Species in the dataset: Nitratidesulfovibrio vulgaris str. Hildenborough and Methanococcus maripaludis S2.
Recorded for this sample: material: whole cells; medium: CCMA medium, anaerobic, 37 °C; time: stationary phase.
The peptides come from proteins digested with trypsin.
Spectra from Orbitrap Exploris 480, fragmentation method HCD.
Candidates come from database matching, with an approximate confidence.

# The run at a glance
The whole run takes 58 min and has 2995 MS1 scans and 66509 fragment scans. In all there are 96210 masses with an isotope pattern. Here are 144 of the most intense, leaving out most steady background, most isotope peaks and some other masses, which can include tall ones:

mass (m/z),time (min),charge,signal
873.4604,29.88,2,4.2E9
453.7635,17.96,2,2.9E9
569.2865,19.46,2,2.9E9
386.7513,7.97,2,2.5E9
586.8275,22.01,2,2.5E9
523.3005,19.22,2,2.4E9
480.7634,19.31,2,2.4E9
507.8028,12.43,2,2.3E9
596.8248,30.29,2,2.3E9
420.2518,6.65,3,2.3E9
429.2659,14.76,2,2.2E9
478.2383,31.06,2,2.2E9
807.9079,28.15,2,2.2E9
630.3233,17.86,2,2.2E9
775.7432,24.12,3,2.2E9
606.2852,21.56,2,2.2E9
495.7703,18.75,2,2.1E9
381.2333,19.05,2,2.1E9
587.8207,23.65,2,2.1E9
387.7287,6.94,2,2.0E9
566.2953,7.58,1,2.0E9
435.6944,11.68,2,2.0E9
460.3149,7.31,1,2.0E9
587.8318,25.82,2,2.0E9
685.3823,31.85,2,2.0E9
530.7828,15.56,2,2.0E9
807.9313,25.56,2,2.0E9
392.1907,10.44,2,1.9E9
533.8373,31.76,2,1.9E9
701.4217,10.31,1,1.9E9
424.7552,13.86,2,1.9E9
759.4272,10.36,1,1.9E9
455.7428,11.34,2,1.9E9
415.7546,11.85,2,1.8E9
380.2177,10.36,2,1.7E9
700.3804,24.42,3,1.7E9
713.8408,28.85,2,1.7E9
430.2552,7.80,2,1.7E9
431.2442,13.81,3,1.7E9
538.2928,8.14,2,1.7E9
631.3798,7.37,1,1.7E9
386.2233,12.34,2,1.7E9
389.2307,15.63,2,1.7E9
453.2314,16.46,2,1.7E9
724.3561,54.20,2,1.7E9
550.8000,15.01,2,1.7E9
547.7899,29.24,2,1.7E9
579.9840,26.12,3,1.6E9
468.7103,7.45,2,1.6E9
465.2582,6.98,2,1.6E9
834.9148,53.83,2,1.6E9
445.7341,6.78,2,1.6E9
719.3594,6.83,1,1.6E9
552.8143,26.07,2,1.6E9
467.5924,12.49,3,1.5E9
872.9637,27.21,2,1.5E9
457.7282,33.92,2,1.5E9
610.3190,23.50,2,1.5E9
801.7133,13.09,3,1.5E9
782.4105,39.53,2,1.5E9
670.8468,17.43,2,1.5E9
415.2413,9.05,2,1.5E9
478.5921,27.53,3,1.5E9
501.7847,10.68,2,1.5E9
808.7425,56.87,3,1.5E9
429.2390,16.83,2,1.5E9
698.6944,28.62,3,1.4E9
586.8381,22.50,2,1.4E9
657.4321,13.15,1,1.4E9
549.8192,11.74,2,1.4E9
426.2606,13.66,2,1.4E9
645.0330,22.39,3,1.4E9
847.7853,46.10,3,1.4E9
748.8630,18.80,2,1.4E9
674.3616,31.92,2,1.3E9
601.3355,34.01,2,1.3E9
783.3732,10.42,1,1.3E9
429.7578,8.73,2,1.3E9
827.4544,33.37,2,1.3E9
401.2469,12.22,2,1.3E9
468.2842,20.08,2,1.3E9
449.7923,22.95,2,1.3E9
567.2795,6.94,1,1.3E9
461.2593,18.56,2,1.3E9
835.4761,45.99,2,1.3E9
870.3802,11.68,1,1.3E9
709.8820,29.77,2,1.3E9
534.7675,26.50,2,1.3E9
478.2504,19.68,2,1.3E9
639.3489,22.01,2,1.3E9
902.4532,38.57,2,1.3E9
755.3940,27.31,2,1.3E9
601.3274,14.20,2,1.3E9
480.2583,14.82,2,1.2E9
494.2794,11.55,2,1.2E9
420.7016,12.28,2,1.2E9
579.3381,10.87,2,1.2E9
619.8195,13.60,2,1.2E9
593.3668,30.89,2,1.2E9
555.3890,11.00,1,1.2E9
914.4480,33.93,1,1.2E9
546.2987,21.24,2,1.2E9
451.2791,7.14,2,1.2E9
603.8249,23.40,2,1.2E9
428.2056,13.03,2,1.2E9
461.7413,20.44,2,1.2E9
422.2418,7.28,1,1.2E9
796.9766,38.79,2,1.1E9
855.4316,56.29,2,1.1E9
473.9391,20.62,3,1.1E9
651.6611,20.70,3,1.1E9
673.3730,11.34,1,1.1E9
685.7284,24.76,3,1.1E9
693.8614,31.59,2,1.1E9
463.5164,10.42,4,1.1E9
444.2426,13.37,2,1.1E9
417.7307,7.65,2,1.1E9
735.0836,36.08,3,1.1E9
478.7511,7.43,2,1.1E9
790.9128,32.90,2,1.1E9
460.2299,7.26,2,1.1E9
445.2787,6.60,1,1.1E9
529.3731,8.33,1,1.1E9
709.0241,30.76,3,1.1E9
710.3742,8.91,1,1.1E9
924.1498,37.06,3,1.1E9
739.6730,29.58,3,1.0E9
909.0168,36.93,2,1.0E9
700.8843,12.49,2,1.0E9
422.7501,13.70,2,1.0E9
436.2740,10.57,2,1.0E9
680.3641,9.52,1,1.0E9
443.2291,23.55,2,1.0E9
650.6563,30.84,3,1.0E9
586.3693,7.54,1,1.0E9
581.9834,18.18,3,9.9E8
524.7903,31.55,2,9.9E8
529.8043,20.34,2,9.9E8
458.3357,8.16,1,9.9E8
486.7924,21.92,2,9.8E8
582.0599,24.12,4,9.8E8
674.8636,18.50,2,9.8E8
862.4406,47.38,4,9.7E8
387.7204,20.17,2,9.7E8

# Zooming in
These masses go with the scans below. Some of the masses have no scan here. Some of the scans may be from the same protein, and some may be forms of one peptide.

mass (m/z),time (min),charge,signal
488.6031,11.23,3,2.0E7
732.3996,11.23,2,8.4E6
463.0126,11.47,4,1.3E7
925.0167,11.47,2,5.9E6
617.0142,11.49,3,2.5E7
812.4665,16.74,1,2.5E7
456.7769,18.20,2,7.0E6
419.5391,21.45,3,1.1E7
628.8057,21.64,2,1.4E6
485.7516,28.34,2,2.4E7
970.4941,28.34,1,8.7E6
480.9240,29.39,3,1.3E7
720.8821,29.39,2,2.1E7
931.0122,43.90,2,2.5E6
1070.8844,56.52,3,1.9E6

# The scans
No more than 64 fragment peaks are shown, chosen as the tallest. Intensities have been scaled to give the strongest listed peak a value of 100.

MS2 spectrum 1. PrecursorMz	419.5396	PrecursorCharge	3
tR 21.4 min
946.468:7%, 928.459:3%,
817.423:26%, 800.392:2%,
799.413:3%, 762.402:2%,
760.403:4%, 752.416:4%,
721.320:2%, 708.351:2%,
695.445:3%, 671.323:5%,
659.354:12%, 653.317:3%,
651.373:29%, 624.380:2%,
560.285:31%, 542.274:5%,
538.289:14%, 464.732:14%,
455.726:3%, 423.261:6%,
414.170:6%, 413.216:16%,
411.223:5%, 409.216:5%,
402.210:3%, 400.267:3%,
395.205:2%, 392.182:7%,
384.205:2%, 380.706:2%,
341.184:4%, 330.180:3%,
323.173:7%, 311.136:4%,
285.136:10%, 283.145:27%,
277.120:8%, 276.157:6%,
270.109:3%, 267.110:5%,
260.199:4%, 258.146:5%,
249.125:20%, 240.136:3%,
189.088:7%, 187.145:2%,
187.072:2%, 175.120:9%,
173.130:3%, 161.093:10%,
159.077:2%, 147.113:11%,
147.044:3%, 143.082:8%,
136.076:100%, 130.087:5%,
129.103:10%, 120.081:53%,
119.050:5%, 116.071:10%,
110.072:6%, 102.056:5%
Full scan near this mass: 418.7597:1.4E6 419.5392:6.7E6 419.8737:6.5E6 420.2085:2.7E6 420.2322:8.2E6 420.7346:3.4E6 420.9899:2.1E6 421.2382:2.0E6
Possible peptides:
1) YFEGTVFHEK	very high, 99%
From: Uncharacterized protein (MMP1498, Q6LX54, Methanococcus maripaludis)
Assigned peaks:
946.468:7% y8, 928.459:3% y8-H2O,
817.423:26% y7, 800.392:2% y7-NH3,
799.413:3% y7-H2O, 762.402:2% unknown,
760.403:4% y6, 752.416:4% unknown,
721.320:2% unknown, 708.351:2% unknown,
695.445:3% unknown, 671.323:5% unknown,
659.354:12% y5, 653.317:3% unknown,
651.373:29% unknown, 624.380:2% unknown,
560.285:31% y4, 542.274:5% y4-H2O,
538.289:14% unknown, 464.732:14% y8-H2O 2+,
455.726:3% unknown, 423.261:6% unknown,
414.170:6% unknown, 413.216:16% y3,
411.223:5% unknown, 409.216:5% y7 2+,
402.210:3% unknown, 400.267:3% unknown,
395.205:2% y3-H2O, 392.182:7% unknown,
384.205:2% int VFH, 380.706:2% y6 2+,
341.184:4% unknown, 330.180:3% y5 2+,
323.173:7% unknown, 311.136:4% unknown,
285.136:10% int FH, 283.145:27% a2,
277.120:8% int FE, 276.157:6% y2,
270.109:3% unknown, 267.110:5% int HE,
260.199:4% unknown, 258.146:5% y2-H2O,
249.125:20% int FE-CO, 240.136:3% unknown,
189.088:7% unknown, 187.145:2% unknown,
187.072:2% int EG, 175.120:9% unknown,
173.130:3% unknown, 161.093:10% unknown,
159.077:2% int GT, 147.113:11% y1,
147.044:3% unknown, 143.082:8% unknown,
136.076:100% immonium Y, 130.087:5% y1-NH3,
129.103:10% y1-H2O, 120.081:53% immonium F,
119.050:5% unknown, 116.071:10% unknown,
110.072:6% immonium H, 102.056:5% immonium E

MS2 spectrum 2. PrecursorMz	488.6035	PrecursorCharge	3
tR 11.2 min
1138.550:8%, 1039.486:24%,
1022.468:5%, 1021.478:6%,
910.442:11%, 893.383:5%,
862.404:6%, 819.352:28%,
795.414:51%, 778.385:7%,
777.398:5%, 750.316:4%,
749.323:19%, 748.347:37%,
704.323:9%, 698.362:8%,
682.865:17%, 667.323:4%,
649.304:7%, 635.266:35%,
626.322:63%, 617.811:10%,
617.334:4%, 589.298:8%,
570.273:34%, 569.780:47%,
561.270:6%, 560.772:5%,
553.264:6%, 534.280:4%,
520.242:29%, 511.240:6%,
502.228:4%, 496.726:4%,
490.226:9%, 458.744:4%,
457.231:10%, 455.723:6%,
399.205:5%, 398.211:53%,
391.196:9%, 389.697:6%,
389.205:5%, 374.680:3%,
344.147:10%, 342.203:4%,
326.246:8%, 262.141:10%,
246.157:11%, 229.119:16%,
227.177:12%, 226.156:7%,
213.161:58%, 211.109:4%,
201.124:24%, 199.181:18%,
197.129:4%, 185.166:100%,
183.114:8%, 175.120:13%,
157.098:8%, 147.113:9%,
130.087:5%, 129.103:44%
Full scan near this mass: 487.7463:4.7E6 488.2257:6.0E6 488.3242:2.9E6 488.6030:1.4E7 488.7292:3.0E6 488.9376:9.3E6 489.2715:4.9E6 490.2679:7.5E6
Possible peptides:
1) VLIVEDPKGNHDK	very high, 99%
From: Uncharacterized protein (MMP1498, Q6LX54, Methanococcus maripaludis)
Assigned peaks:
1138.550:8% y10, 1039.486:24% y9,
1022.468:5% unknown, 1021.478:6% y9-H2O,
910.442:11% y8, 893.383:5% unknown,
862.404:6% unknown, 819.352:28% unknown,
795.414:51% y7, 778.385:7% y7-NH3,
777.398:5% y7-H2O, 750.316:4% unknown,
749.323:19% unknown, 748.347:37% unknown,
704.323:9% unknown, 698.362:8% y6,
682.865:17% y12 2+, 667.323:4% unknown,
649.304:7% int PKGNHD, 635.266:35% unknown,
626.322:63% y11 2+, 617.811:10% y11-NH3 2+,
617.334:4% unknown, 589.298:8% unknown,
570.273:34% unknown, 569.780:47% y10 2+,
561.270:6% y10-NH3 2+, 560.772:5% y10-H2O 2+,
553.264:6% unknown, 534.280:4% int PKGNH,
520.242:29% y9 2+, 511.240:6% y9-H2O 2+,
502.228:4% unknown, 496.726:4% unknown,
490.226:9% unknown, 458.744:4% unknown,
457.231:10% int IVED, 455.723:6% y8 2+,
399.205:5% y3, 398.211:53% y7 2+,
391.196:9% unknown, 389.697:6% y7-NH3 2+,
389.205:5% y7-H2O 2+, 374.680:3% unknown,
344.147:10% int VED, 342.203:4% int IVE,
326.246:8% b3, 262.141:10% y2,
246.157:11% unknown, 229.119:16% int VE,
227.177:12% int LI, 226.156:7% int PK,
213.161:58% b2, 211.109:4% int VE-H2O,
201.124:24% int VE-CO, 199.181:18% int LI-CO,
197.129:4% unknown, 185.166:100% a2,
183.114:8% unknown, 175.120:13% unknown,
157.098:8% unknown, 147.113:9% y1,
130.087:5% y1-NH3, 129.103:44% y1-H2O
Likely co-fragmented peptide: GVDDVEDAR, 2+, precursor 488.23. Ions: b2 157.098, y1 175.120, y2 246.157, y4 490.226, y5 589.298, y6 704.323, y7 819.352

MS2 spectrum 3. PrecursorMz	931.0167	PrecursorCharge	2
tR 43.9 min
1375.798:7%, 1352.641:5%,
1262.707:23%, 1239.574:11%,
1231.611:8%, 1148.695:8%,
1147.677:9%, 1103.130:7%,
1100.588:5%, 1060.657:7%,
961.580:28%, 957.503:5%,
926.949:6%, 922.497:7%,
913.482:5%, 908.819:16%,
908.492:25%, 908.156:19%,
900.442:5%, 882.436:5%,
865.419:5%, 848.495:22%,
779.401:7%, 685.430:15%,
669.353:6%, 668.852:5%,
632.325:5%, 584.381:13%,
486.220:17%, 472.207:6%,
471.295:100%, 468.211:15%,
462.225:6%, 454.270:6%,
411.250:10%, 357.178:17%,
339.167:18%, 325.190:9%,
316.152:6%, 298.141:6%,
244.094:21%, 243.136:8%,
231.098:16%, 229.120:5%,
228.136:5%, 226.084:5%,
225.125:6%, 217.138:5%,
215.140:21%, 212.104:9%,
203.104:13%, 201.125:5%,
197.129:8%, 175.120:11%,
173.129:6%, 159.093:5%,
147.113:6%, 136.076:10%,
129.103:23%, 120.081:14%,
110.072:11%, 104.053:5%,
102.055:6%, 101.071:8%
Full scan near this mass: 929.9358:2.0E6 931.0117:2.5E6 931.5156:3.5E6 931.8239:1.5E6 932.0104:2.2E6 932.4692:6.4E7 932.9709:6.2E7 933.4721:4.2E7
Possible peptides:
1) EINELDSVLYTIPNLK	high, 90%
From: Uncharacterized protein (MMP1498, Q6LX54, Methanococcus maripaludis)
Assigned peaks:
1375.798:7% y12, 1352.641:5% unknown,
1262.707:23% y11, 1239.574:11% unknown,
1231.611:8% unknown, 1148.695:8% unknown,
1147.677:9% y10, 1103.130:7% unknown,
1100.588:5% unknown, 1060.657:7% y9,
961.580:28% y8, 957.503:5% unknown,
926.949:6% unknown, 922.497:7% prec-NH3 2+,
913.482:5% unknown, 908.819:16% unknown,
908.492:25% unknown, 908.156:19% unknown,
900.442:5% b8, 882.436:5% b8-H2O,
865.419:5% unknown, 848.495:22% y7,
779.401:7% unknown, 685.430:15% y6,
669.353:6% unknown, 668.852:5% unknown,
632.325:5% unknown, 584.381:13% y5,
486.220:17% b4, 472.207:6% int NELD,
471.295:100% y4, 468.211:15% b4-H2O,
462.225:6% unknown, 454.270:6% y4-NH3,
411.250:10% unknown, 357.178:17% b3,
339.167:18% b3-H2O, 325.190:9% int IPN,
316.152:6% int LDS, 298.141:6% int LDS-H2O,
244.094:21% int NE, 243.136:8% b2,
231.098:16% unknown, 229.120:5% int LD,
228.136:5% int IN, 226.084:5% int NE-H2O,
225.125:6% b2-H2O, 217.138:5% unknown,
215.140:21% a2, 212.104:9% int PN,
203.104:13% unknown, 201.125:5% int LD-CO,
197.129:8% unknown, 175.120:11% unknown,
173.129:6% unknown, 159.093:5% unknown,
147.113:6% y1, 136.076:10% immonium Y,
129.103:23% y1-H2O, 120.081:14% unknown,
110.072:11% unknown, 104.053:5% unknown,
102.055:6% a1, 101.071:8% unknown

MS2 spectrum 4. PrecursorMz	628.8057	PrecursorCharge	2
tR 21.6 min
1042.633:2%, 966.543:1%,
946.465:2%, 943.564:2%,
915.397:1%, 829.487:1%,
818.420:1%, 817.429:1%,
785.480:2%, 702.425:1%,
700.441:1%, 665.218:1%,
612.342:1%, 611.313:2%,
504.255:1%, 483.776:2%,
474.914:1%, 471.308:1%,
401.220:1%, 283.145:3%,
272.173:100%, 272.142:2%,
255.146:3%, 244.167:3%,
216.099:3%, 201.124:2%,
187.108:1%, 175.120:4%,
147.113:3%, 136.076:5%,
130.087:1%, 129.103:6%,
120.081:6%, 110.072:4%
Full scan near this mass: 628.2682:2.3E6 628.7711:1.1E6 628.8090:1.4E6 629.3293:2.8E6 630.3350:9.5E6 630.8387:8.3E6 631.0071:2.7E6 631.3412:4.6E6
The same neutral mass as scan 1, in a different charge state and at about the same time. Shared peaks include that scan's y1, y7 and y8.
Possible peptides:
1) YFEGTVFHEK	high, 90%
From: Uncharacterized protein (MMP1498, Q6LX54, Methanococcus maripaludis)
Assigned peaks:
1042.633:2% unknown, 966.543:1% unknown,
946.465:2% y8, 943.564:2% unknown,
915.397:1% unknown, 829.487:1% unknown,
818.420:1% unknown, 817.429:1% y7,
785.480:2% unknown, 702.425:1% unknown,
700.441:1% unknown, 665.218:1% unknown,
612.342:1% unknown, 611.313:2% unknown,
504.255:1% unknown, 483.776:2% unknown,
474.914:1% unknown, 471.308:1% unknown,
401.220:1% unknown, 283.145:3% a2,
272.173:100% unknown, 272.142:2% unknown,
255.146:3% unknown, 244.167:3% unknown,
216.099:3% unknown, 201.124:2% unknown,
187.108:1% unknown, 175.120:4% unknown,
147.113:3% y1, 136.076:5% immonium Y,
130.087:1% y1-NH3, 129.103:6% y1-H2O,
120.081:6% immonium F, 110.072:4% immonium H

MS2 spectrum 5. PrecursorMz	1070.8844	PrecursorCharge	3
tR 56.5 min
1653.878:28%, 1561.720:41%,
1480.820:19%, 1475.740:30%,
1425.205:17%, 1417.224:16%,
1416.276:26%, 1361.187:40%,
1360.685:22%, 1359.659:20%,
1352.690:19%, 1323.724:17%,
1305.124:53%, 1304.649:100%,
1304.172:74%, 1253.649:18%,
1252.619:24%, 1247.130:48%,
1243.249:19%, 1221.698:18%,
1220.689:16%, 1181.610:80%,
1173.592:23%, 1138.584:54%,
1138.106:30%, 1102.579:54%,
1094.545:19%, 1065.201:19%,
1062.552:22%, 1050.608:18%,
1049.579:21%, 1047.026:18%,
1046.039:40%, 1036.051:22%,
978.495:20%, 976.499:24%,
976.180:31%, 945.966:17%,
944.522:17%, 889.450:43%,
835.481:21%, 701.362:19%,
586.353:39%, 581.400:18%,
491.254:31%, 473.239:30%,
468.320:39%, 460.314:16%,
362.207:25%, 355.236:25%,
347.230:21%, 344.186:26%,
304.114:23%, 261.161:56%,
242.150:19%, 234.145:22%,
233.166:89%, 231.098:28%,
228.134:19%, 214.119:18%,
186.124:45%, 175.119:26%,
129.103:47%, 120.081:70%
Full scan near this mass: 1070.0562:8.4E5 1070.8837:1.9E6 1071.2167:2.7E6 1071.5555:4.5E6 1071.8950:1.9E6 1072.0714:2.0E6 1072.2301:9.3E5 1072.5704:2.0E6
Possible peptides:
1) FLTELNMSAITVSSIDHVEYELEEILSK	very high, 99%
From: Uncharacterized protein (MMP1498, Q6LX54, Methanococcus maripaludis)
Assigned peaks:
1653.878:28% unknown, 1561.720:41% unknown,
1480.820:19% unknown, 1475.740:30% y26 2+,
1425.205:17% y25 2+, 1417.224:16% unknown,
1416.276:26% unknown, 1361.187:40% y24 2+ M+1,
1360.685:22% y24 2+, 1359.659:20% unknown,
1352.690:19% unknown, 1323.724:17% unknown,
1305.124:53% unknown, 1304.649:100% unknown,
1304.172:74% y23 2+, 1253.649:18% unknown,
1252.619:24% y10, 1247.130:48% b22 2+,
1243.249:19% unknown, 1221.698:18% unknown,
1220.689:16% unknown, 1181.610:80% y21 2+,
1173.592:23% unknown, 1138.584:54% unknown,
1138.106:30% y20 2+, 1102.579:54% y19 2+,
1094.545:19% unknown, 1065.201:19% prec-NH3 3+,
1062.552:22% unknown, 1050.608:18% unknown,
1049.579:21% unknown, 1047.026:18% unknown,
1046.039:40% y18 2+, 1036.051:22% unknown,
978.495:20% unknown, 976.499:24% unknown,
976.180:31% unknown, 945.966:17% y16 2+,
944.522:17% unknown, 889.450:43% unknown,
835.481:21% unknown, 701.362:19% b6-NH3,
586.353:39% unknown, 581.400:18% unknown,
491.254:31% b4, 473.239:30% b4-H2O,
468.320:39% unknown, 460.314:16% y4,
362.207:25% b3, 355.236:25% unknown,
347.230:21% y3, 344.186:26% unknown,
304.114:23% unknown, 261.161:56% b2,
242.150:19% unknown, 234.145:22% y2,
233.166:89% a2, 231.098:28% int TE,
228.134:19% int LN, 214.119:18% unknown,
186.124:45% unknown, 175.119:26% unknown,
129.103:47% y1-H2O, 120.081:70% immonium F
Likely co-fragmented peptide: AAVILISDGEANVGMDPVTAAK, 2+, precursor 1071.56. Ions: b3 242.150, b4 355.236, b5 468.320, b6 581.400, y9 889.450, y12 1173.592, y14 1359.659, y16 1561.720

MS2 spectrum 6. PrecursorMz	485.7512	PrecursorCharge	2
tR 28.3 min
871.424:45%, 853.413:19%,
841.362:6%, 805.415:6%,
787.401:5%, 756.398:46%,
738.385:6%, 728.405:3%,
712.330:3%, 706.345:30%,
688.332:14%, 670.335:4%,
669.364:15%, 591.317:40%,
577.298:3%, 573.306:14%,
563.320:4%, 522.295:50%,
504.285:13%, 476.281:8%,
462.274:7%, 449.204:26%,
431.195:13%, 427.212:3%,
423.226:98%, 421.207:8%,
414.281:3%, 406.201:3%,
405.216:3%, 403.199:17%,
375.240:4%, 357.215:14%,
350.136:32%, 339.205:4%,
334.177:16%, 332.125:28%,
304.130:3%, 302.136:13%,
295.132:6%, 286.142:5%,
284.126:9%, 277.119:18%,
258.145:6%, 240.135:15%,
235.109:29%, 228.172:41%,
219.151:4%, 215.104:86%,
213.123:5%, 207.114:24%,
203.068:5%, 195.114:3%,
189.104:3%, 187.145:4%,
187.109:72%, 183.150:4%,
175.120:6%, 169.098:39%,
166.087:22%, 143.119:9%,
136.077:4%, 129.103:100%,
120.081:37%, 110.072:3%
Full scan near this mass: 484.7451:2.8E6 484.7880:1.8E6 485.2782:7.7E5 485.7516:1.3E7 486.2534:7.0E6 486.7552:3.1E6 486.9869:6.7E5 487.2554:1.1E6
Possible peptides:
1) VDSFVKEF	very high, 99%
From: Uncharacterized protein (MMP1498, Q6LX54, Methanococcus maripaludis)
Assigned peaks:
871.424:45% y7, 853.413:19% y7-H2O,
841.362:6% unknown, 805.415:6% b7,
787.401:5% b7-H2O, 756.398:46% y6,
738.385:6% y6-H2O, 728.405:3% unknown,
712.330:3% unknown, 706.345:30% unknown,
688.332:14% unknown, 670.335:4% unknown,
669.364:15% y5, 591.317:40% unknown,
577.298:3% unknown, 573.306:14% unknown,
563.320:4% unknown, 522.295:50% y4,
504.285:13% y4-H2O, 476.281:8% unknown,
462.274:7% int SFVK, 449.204:26% b4,
431.195:13% b4-H2O, 427.212:3% y7-H2O 2+,
423.226:98% y3, 421.207:8% unknown,
414.281:3% unknown, 406.201:3% y3-NH3,
405.216:3% y3-H2O, 403.199:17% unknown,
375.240:4% int FVK, 357.215:14% int VKE,
350.136:32% int DSF, 339.205:4% int VKE-H2O,
334.177:16% int SFV, 332.125:28% int DSF-H2O,
304.130:3% unknown, 302.136:13% b3,
295.132:6% y2, 286.142:5% unknown,
284.126:9% b3-H2O, 277.119:18% y2-H2O,
258.145:6% int KE, 240.135:15% int KE-H2O,
235.109:29% int SF, 228.172:41% int VK,
219.151:4% unknown, 215.104:86% b2,
213.123:5% unknown, 207.114:24% int SF-CO,
203.068:5% int DS, 195.114:3% unknown,
189.104:3% unknown, 187.145:4% unknown,
187.109:72% a2, 183.150:4% unknown,
175.120:6% unknown, 169.098:39% unknown,
166.087:22% y1, 143.119:9% unknown,
136.077:4% unknown, 129.103:100% unknown,
120.081:37% immonium F, 110.072:3% unknown

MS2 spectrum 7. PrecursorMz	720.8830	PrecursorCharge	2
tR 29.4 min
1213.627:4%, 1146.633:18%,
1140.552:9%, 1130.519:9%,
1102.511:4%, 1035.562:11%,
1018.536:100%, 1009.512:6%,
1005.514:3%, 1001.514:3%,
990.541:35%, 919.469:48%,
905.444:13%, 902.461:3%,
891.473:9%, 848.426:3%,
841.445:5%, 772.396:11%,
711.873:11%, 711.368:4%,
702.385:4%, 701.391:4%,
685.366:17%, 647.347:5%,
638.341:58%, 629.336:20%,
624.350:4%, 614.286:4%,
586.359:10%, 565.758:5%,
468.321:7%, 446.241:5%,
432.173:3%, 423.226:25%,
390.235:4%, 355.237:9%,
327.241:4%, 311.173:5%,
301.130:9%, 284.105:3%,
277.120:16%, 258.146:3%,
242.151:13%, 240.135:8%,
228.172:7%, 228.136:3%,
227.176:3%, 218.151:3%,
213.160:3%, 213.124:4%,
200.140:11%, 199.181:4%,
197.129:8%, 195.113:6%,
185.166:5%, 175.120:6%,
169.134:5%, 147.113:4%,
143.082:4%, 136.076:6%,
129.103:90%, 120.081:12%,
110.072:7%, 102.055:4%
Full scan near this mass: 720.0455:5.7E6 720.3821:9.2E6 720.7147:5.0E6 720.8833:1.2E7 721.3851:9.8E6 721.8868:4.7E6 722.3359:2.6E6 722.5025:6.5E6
Relative to scan 6, this peptide measures about 470.26 Da heavier. Recurring here: scan 6's y3. Moved by the same mass: scan 6's b2 to 685.366 (b6 here), b3 to 772.396 (b7 here), b4 to 919.469 (b8 here).
Possible peptides:
1) NISRVDSFVKEF	very high, 99%
From: Uncharacterized protein (MMP1498, Q6LX54, Methanococcus maripaludis)
Assigned peaks:
1213.627:4% y10, 1146.633:18% b10,
1140.552:9% unknown, 1130.519:9% unknown,
1102.511:4% unknown, 1035.562:11% unknown,
1018.536:100% b9, 1009.512:6% unknown,
1005.514:3% unknown, 1001.514:3% b9-NH3,
990.541:35% a9, 919.469:48% b8,
905.444:13% unknown, 902.461:3% unknown,
891.473:9% a8, 848.426:3% unknown,
841.445:5% unknown, 772.396:11% b7,
711.873:11% prec-H2O 2+, 711.368:4% unknown,
702.385:4% unknown, 701.391:4% unknown,
685.366:17% b6, 647.347:5% unknown,
638.341:58% b11 2+, 629.336:20% b11-H2O 2+,
624.350:4% unknown, 614.286:4% unknown,
586.359:10% unknown, 565.758:5% unknown,
468.321:7% unknown, 446.241:5% unknown,
432.173:3% unknown, 423.226:25% y3,
390.235:4% unknown, 355.237:9% unknown,
327.241:4% unknown, 311.173:5% unknown,
301.130:9% unknown, 284.105:3% unknown,
277.120:16% y2-H2O, 258.146:3% int KE,
242.151:13% unknown, 240.135:8% int KE-H2O,
228.172:7% int VK, 228.136:3% b2,
227.176:3% unknown, 218.151:3% unknown,
213.160:3% unknown, 213.124:4% unknown,
200.140:11% a2, 199.181:4% unknown,
197.129:8% unknown, 195.113:6% unknown,
185.166:5% unknown, 175.120:6% unknown,
169.134:5% unknown, 147.113:4% unknown,
143.082:4% unknown, 136.076:6% unknown,
129.103:90% unknown, 120.081:12% immonium F,
110.072:7% unknown, 102.055:4% immonium E
Likely co-fragmented peptide: AAVILISDGEANVGM[Oxidation]DPVTAAK, 3+, precursor 720.04. Ions: b2 143.082, y1 147.113, y2 218.151, b3 242.151, b4 355.237, y4 390.235, b5 468.321, y6 586.359, y7 701.391, y8 848.426, y9 905.444

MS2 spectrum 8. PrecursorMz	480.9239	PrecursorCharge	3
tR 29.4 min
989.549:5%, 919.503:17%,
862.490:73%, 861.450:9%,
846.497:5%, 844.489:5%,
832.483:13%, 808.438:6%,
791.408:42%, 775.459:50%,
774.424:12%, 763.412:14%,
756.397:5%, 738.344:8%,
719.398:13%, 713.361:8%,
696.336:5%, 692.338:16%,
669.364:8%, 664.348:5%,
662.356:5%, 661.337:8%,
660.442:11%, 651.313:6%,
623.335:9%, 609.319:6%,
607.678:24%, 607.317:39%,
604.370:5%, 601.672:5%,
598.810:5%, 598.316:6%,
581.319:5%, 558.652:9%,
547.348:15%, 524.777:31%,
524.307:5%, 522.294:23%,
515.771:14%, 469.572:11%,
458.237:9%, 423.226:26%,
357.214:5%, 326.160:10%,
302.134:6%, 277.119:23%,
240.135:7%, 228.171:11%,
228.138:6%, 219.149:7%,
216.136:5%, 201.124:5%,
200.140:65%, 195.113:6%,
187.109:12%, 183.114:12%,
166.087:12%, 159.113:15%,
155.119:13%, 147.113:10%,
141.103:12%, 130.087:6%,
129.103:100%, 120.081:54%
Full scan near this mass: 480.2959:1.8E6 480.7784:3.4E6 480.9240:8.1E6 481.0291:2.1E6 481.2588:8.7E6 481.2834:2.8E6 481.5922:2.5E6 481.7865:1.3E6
Compared with scan 6, the neutral mass is about 470.26 Da heavier. The peaks in common include that scan's y1, y3, y4, y5 and y6.
Possible peptides:
1) NISRVDSFVKEF	very high, 99%
From: Uncharacterized protein (MMP1498, Q6LX54, Methanococcus maripaludis)
Assigned peaks:
989.549:5% unknown, 919.503:17% unknown,
862.490:73% unknown, 861.450:9% unknown,
846.497:5% unknown, 844.489:5% unknown,
832.483:13% unknown, 808.438:6% unknown,
791.408:42% unknown, 775.459:50% unknown,
774.424:12% unknown, 763.412:14% unknown,
756.397:5% y6, 738.344:8% unknown,
719.398:13% unknown, 713.361:8% unknown,
696.336:5% unknown, 692.338:16% unknown,
669.364:8% y5, 664.348:5% unknown,
662.356:5% unknown, 661.337:8% unknown,
660.442:11% unknown, 651.313:6% unknown,
623.335:9% unknown, 609.319:6% unknown,
607.678:24% unknown, 607.317:39% y10 2+,
604.370:5% unknown, 601.672:5% unknown,
598.810:5% y10-NH3 2+, 598.316:6% y10-H2O 2+,
581.319:5% unknown, 558.652:9% unknown,
547.348:15% unknown, 524.777:31% unknown,
524.307:5% unknown, 522.294:23% y4,
515.771:14% unknown, 469.572:11% unknown,
458.237:9% int SRVD, 423.226:26% y3,
357.214:5% int VKE, 326.160:10% unknown,
302.134:6% unknown, 277.119:23% y2-H2O,
240.135:7% unknown, 228.171:11% unknown,
228.138:6% b2, 219.149:7% unknown,
216.136:5% unknown, 201.124:5% unknown,
200.140:65% a2, 195.113:6% unknown,
187.109:12% unknown, 183.114:12% unknown,
166.087:12% y1, 159.113:15% unknown,
155.119:13% unknown, 147.113:10% unknown,
141.103:12% unknown, 130.087:6% unknown,
129.103:100% unknown, 120.081:54% immonium F
Likely co-fragmented peptide: VSDLSSLLK, 2+, precursor 481.28. Ions: y1 147.113, b2 187.109, b3 302.134, y5 547.348, y7 775.459, y8 862.490

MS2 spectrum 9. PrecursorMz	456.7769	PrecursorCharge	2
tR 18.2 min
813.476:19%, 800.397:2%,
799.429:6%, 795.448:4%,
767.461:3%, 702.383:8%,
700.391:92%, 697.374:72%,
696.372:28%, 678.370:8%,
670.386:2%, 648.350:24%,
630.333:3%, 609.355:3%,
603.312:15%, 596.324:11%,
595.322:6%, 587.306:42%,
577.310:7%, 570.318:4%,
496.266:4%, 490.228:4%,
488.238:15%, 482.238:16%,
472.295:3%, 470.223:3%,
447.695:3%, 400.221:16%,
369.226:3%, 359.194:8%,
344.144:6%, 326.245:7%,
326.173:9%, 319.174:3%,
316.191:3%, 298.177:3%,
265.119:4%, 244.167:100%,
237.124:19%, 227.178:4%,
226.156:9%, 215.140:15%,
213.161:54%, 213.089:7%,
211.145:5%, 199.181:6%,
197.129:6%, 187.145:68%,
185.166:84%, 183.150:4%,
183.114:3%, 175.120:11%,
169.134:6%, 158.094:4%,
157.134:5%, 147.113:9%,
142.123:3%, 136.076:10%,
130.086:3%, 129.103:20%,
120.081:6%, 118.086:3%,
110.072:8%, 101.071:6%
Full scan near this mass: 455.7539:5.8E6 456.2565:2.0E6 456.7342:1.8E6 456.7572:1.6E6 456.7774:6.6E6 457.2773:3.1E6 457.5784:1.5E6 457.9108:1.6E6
Against scan 2, this peptide measures about 551.25 Da lighter. Shared peaks include scan 2's b2, b3 and y1. Moved by the same mass: that scan's y7 to 244.167 (y2 here), y8 to 359.194 (y3 here), y9 to 488.238 (y4 here), y10 to 587.306 (y5 here).
Possible peptides:
1) VLIVEDPK	very high, 99%
From: Uncharacterized protein (MMP1498, Q6LX54, Methanococcus maripaludis)
Assigned peaks:
813.476:19% y7, 800.397:2% unknown,
799.429:6% unknown, 795.448:4% unknown,
767.461:3% unknown, 702.383:8% unknown,
700.391:92% y6, 697.374:72% unknown,
696.372:28% unknown, 678.370:8% unknown,
670.386:2% unknown, 648.350:24% unknown,
630.333:3% unknown, 609.355:3% unknown,
603.312:15% unknown, 596.324:11% unknown,
595.322:6% unknown, 587.306:42% y5,
577.310:7% unknown, 570.318:4% unknown,
496.266:4% unknown, 490.228:4% unknown,
488.238:15% y4, 482.238:16% unknown,
472.295:3% unknown, 470.223:3% y4-H2O,
447.695:3% unknown, 400.221:16% unknown,
369.226:3% unknown, 359.194:8% y3,
344.144:6% int VED, 326.245:7% b3,
326.173:9% unknown, 319.174:3% unknown,
316.191:3% unknown, 298.177:3% unknown,
265.119:4% unknown, 244.167:100% y2,
237.124:19% unknown, 227.178:4% int LI,
226.156:9% y2-H2O, 215.140:15% unknown,
213.161:54% b2, 213.089:7% int DP,
211.145:5% unknown, 199.181:6% int LI-CO,
197.129:6% unknown, 187.145:68% unknown,
185.166:84% a2, 183.150:4% unknown,
183.114:3% unknown, 175.120:11% unknown,
169.134:6% unknown, 158.094:4% unknown,
157.134:5% unknown, 147.113:9% y1,
142.123:3% unknown, 136.076:10% unknown,
130.086:3% y1-NH3, 129.103:20% y1-H2O,
120.081:6% unknown, 118.086:3% unknown,
110.072:8% unknown, 101.071:6% unknown
Likely co-fragmented peptide: TITIYSGR, 2+, precursor 455.76. Ions: y1 175.120, b2 215.140, b3 316.191, y3 319.174, y4 482.238, y5 595.322, y6 696.372

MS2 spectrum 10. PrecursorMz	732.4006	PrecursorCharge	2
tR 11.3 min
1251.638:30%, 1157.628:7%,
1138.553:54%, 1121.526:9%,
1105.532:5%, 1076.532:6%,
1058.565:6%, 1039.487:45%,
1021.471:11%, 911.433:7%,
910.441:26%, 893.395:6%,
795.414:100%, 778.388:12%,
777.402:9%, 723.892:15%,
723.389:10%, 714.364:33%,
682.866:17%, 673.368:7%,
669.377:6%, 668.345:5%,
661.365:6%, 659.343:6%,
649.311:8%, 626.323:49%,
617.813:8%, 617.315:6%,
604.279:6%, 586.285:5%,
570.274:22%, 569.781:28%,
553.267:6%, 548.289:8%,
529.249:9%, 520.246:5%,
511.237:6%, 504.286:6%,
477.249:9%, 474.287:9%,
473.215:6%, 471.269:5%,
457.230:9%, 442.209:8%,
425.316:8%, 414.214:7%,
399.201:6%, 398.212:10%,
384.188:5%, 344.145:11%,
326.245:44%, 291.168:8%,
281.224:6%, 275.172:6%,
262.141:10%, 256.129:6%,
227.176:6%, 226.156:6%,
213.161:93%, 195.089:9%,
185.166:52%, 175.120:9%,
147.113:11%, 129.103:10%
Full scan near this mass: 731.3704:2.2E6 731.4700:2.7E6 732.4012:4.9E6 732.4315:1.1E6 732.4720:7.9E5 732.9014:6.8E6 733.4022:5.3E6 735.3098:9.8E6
The same neutral mass as scan 2, in a different charge state and at about the same time. The peaks in common include that scan's y7 2+, y8, y9, y9 2+, y10, y10 2+, y11 2+ and y12 2+.
Possible peptides:
1) VLIVEDPKGNHDK	very high, 99%
From: Uncharacterized protein (MMP1498, Q6LX54, Methanococcus maripaludis)
Assigned peaks:
1251.638:30% y11, 1157.628:7% unknown,
1138.553:54% y10, 1121.526:9% y10-NH3,
1105.532:5% unknown, 1076.532:6% unknown,
1058.565:6% unknown, 1039.487:45% y9,
1021.471:11% y9-H2O, 911.433:7% unknown,
910.441:26% y8, 893.395:6% unknown,
795.414:100% y7, 778.388:12% y7-NH3,
777.402:9% y7-H2O, 723.892:15% prec-NH3 2+,
723.389:10% prec-H2O 2+, 714.364:33% unknown,
682.866:17% y12 2+, 673.368:7% unknown,
669.377:6% unknown, 668.345:5% unknown,
661.365:6% unknown, 659.343:6% b12 2+,
649.311:8% int PKGNHD, 626.323:49% y11 2+,
617.813:8% y11-NH3 2+, 617.315:6% y11-H2O 2+,
604.279:6% unknown, 586.285:5% unknown,
570.274:22% unknown, 569.781:28% y10 2+,
553.267:6% unknown, 548.289:8% unknown,
529.249:9% unknown, 520.246:5% y9 2+,
511.237:6% y9-H2O 2+, 504.286:6% unknown,
477.249:9% unknown, 474.287:9% unknown,
473.215:6% unknown, 471.269:5% unknown,
457.230:9% int IVED, 442.209:8% unknown,
425.316:8% b4, 414.214:7% unknown,
399.201:6% y3, 398.212:10% y7 2+,
384.188:5% unknown, 344.145:11% int VED,
326.245:44% b3, 291.168:8% unknown,
281.224:6% unknown, 275.172:6% unknown,
262.141:10% y2, 256.129:6% unknown,
227.176:6% int LI, 226.156:6% int PK,
213.161:93% b2, 195.089:9% unknown,
185.166:52% a2, 175.120:9% unknown,
147.113:11% y1, 129.103:10% y1-H2O

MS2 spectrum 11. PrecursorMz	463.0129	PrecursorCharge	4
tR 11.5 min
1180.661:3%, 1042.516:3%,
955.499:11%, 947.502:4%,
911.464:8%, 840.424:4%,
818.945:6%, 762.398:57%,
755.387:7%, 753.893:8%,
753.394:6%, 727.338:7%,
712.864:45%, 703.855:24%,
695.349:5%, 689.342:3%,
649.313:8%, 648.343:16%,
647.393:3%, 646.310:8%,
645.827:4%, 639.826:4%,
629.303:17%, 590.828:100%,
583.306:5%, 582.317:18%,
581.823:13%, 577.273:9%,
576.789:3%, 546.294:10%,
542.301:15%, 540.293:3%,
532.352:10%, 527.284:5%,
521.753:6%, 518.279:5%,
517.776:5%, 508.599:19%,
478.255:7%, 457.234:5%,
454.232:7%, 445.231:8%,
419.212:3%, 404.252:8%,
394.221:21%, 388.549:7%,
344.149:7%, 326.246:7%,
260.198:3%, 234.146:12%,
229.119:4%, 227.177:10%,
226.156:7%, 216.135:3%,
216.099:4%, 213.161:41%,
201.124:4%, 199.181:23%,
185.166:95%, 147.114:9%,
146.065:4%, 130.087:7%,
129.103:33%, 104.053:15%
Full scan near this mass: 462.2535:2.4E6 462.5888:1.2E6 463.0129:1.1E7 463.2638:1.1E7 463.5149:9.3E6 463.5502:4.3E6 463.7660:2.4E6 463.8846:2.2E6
Relative to scan 2, the neutral mass is about 385.23 Da heavier. Recurring here: that scan's b2, b3 and y1. Shifted by that mass, divided by the ion's charge: that scan's y7 2+ to 590.828 (y11 2+ here), y8 2+ to 648.343 (y12 2+ here), y9 2+ to 712.864 (y13 2+ here), y10 2+ to 762.398 (y14 2+ here), y11 2+ to 818.945 (y15 2+ here).
Possible peptides:
1) VLIVEDPKGNHDKGISK	very high, 99%
From: Uncharacterized protein (MMP1498, Q6LX54, Methanococcus maripaludis)
Assigned peaks:
1180.661:3% unknown, 1042.516:3% unknown,
955.499:11% y9, 947.502:4% unknown,
911.464:8% unknown, 840.424:4% unknown,
818.945:6% y15 2+, 762.398:57% y14 2+,
755.387:7% unknown, 753.893:8% y14-H2O 2+ M+1,
753.394:6% y14-H2O 2+, 727.338:7% unknown,
712.864:45% y13 2+, 703.855:24% y13-H2O 2+,
695.349:5% unknown, 689.342:3% unknown,
649.313:8% int PKGNHD, 648.343:16% y12 2+,
647.393:3% unknown, 646.310:8% unknown,
645.827:4% unknown, 639.826:4% y12-NH3 2+,
629.303:17% unknown, 590.828:100% y11 2+,
583.306:5% unknown, 582.317:18% y11-NH3 2+,
581.823:13% y11-H2O 2+, 577.273:9% unknown,
576.789:3% unknown, 546.294:10% y15 3+,
542.301:15% y10 2+, 540.293:3% unknown,
532.352:10% y5, 527.284:5% unknown,
521.753:6% unknown, 518.279:5% unknown,
517.776:5% unknown, 508.599:19% y14 3+,
478.255:7% y9 2+, 457.234:5% int IVED,
454.232:7% unknown, 445.231:8% unknown,
419.212:3% unknown, 404.252:8% y4,
394.221:21% y11 3+, 388.549:7% unknown,
344.149:7% int VED, 326.246:7% b3,
260.198:3% unknown, 234.146:12% y2,
229.119:4% int VE, 227.177:10% int LI,
226.156:7% int PK, 216.135:3% y2-H2O,
216.099:4% unknown, 213.161:41% b2,
201.124:4% int IS, 199.181:23% int LI-CO,
185.166:95% a2, 147.114:9% y1,
146.065:4% unknown, 130.087:7% y1-NH3,
129.103:33% y1-H2O, 104.053:15% unknown

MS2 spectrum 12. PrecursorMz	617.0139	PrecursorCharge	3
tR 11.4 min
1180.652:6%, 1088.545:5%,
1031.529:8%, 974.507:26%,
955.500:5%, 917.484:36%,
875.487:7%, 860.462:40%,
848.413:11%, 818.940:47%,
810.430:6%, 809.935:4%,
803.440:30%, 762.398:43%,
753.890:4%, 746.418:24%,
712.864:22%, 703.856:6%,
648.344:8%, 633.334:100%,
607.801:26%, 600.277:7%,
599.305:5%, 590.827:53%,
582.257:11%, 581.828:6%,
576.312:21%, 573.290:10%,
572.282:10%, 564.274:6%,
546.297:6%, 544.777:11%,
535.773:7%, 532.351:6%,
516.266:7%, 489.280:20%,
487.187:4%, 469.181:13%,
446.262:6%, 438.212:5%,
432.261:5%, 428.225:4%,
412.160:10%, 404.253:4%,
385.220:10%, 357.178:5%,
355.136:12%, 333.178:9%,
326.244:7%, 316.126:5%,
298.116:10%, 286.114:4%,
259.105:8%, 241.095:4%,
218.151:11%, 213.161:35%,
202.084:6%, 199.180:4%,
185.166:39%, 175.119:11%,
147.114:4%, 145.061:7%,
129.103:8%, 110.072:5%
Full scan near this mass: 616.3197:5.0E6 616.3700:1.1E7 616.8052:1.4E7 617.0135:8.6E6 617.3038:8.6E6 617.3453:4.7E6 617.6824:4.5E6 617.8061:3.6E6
The same neutral mass as scan 11, in a different charge state and at about the same time. Shared peaks include scan 11's y5, y9, y11 2+, y12 2+, y13 2+, y14 2+, y15 2+ and y15 3+.
Possible peptides:
1) VLIVEDPKGNHDKGISK	very high, 99%
From: Uncharacterized protein (MMP1498, Q6LX54, Methanococcus maripaludis)
Assigned peaks:
1180.652:6% y11, 1088.545:5% unknown,
1031.529:8% unknown, 974.507:26% unknown,
955.500:5% y9, 917.484:36% unknown,
875.487:7% y16 2+, 860.462:40% unknown,
848.413:11% unknown, 818.940:47% y15 2+,
810.430:6% y15-NH3 2+, 809.935:4% y15-H2O 2+,
803.440:30% unknown, 762.398:43% y14 2+,
753.890:4% y14-NH3 2+, 746.418:24% unknown,
712.864:22% y13 2+, 703.856:6% y13-H2O 2+,
648.344:8% y12 2+, 633.334:100% unknown,
607.801:26% unknown, 600.277:7% unknown,
599.305:5% unknown, 590.827:53% y11 2+,
582.257:11% unknown, 581.828:6% y11-H2O 2+,
576.312:21% unknown, 573.290:10% unknown,
572.282:10% unknown, 564.274:6% unknown,
546.297:6% y15 3+, 544.777:11% unknown,
535.773:7% unknown, 532.351:6% y5,
516.266:7% unknown, 489.280:20% unknown,
487.187:4% unknown, 469.181:13% unknown,
446.262:6% unknown, 438.212:5% int HDKG,
432.261:5% unknown, 428.225:4% unknown,
412.160:10% unknown, 404.253:4% y4,
385.220:10% unknown, 357.178:5% unknown,
355.136:12% unknown, 333.178:9% unknown,
326.244:7% b3, 316.126:5% unknown,
298.116:10% unknown, 286.114:4% unknown,
259.105:8% unknown, 241.095:4% unknown,
218.151:11% unknown, 213.161:35% b2,
202.084:6% unknown, 199.180:4% unknown,
185.166:39% a2, 175.119:11% unknown,
147.114:4% y1, 145.061:7% unknown,
129.103:8% y1-H2O, 110.072:5% immonium H

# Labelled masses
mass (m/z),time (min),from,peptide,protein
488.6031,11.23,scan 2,VLIVEDPKGNHDK,Uncharacterized protein (Q6LX54)
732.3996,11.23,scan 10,VLIVEDPKGNHDK,Uncharacterized protein (Q6LX54)
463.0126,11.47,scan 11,VLIVEDPKGNHDKGISK,Uncharacterized protein (Q6LX54)
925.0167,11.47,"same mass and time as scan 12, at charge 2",VLIVEDPKGNHDKGISK,Uncharacterized protein (Q6LX54)
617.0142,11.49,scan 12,VLIVEDPKGNHDKGISK,Uncharacterized protein (Q6LX54)
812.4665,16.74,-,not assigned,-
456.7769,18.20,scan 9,VLIVEDPK,Uncharacterized protein (Q6LX54)
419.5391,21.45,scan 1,YFEGTVFHEK,Uncharacterized protein (Q6LX54)
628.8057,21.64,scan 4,YFEGTVFHEK,Uncharacterized protein (Q6LX54)
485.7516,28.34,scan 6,VDSFVKEF,Uncharacterized protein (Q6LX54)
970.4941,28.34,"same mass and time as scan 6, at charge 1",VDSFVKEF,Uncharacterized protein (Q6LX54)
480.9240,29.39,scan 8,NISRVDSFVKEF,Uncharacterized protein (Q6LX54)
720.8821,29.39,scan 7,NISRVDSFVKEF,Uncharacterized protein (Q6LX54)
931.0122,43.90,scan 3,EINELDSVLYTIPNLK,Uncharacterized protein (Q6LX54)
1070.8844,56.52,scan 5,FLTELNMSAITVSSIDHVEYELEEILSK,Uncharacterized protein (Q6LX54)

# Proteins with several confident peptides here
- Scans 1, 2, 3, 4, 5, 6, 7, 8, 9, 10, 11 and 12: 8 peptides of Uncharacterized protein (MMP1498, Q6LX54, Methanococcus maripaludis). These scans cover residues 130-146, 191-216 and 221-260 of its 260 residues.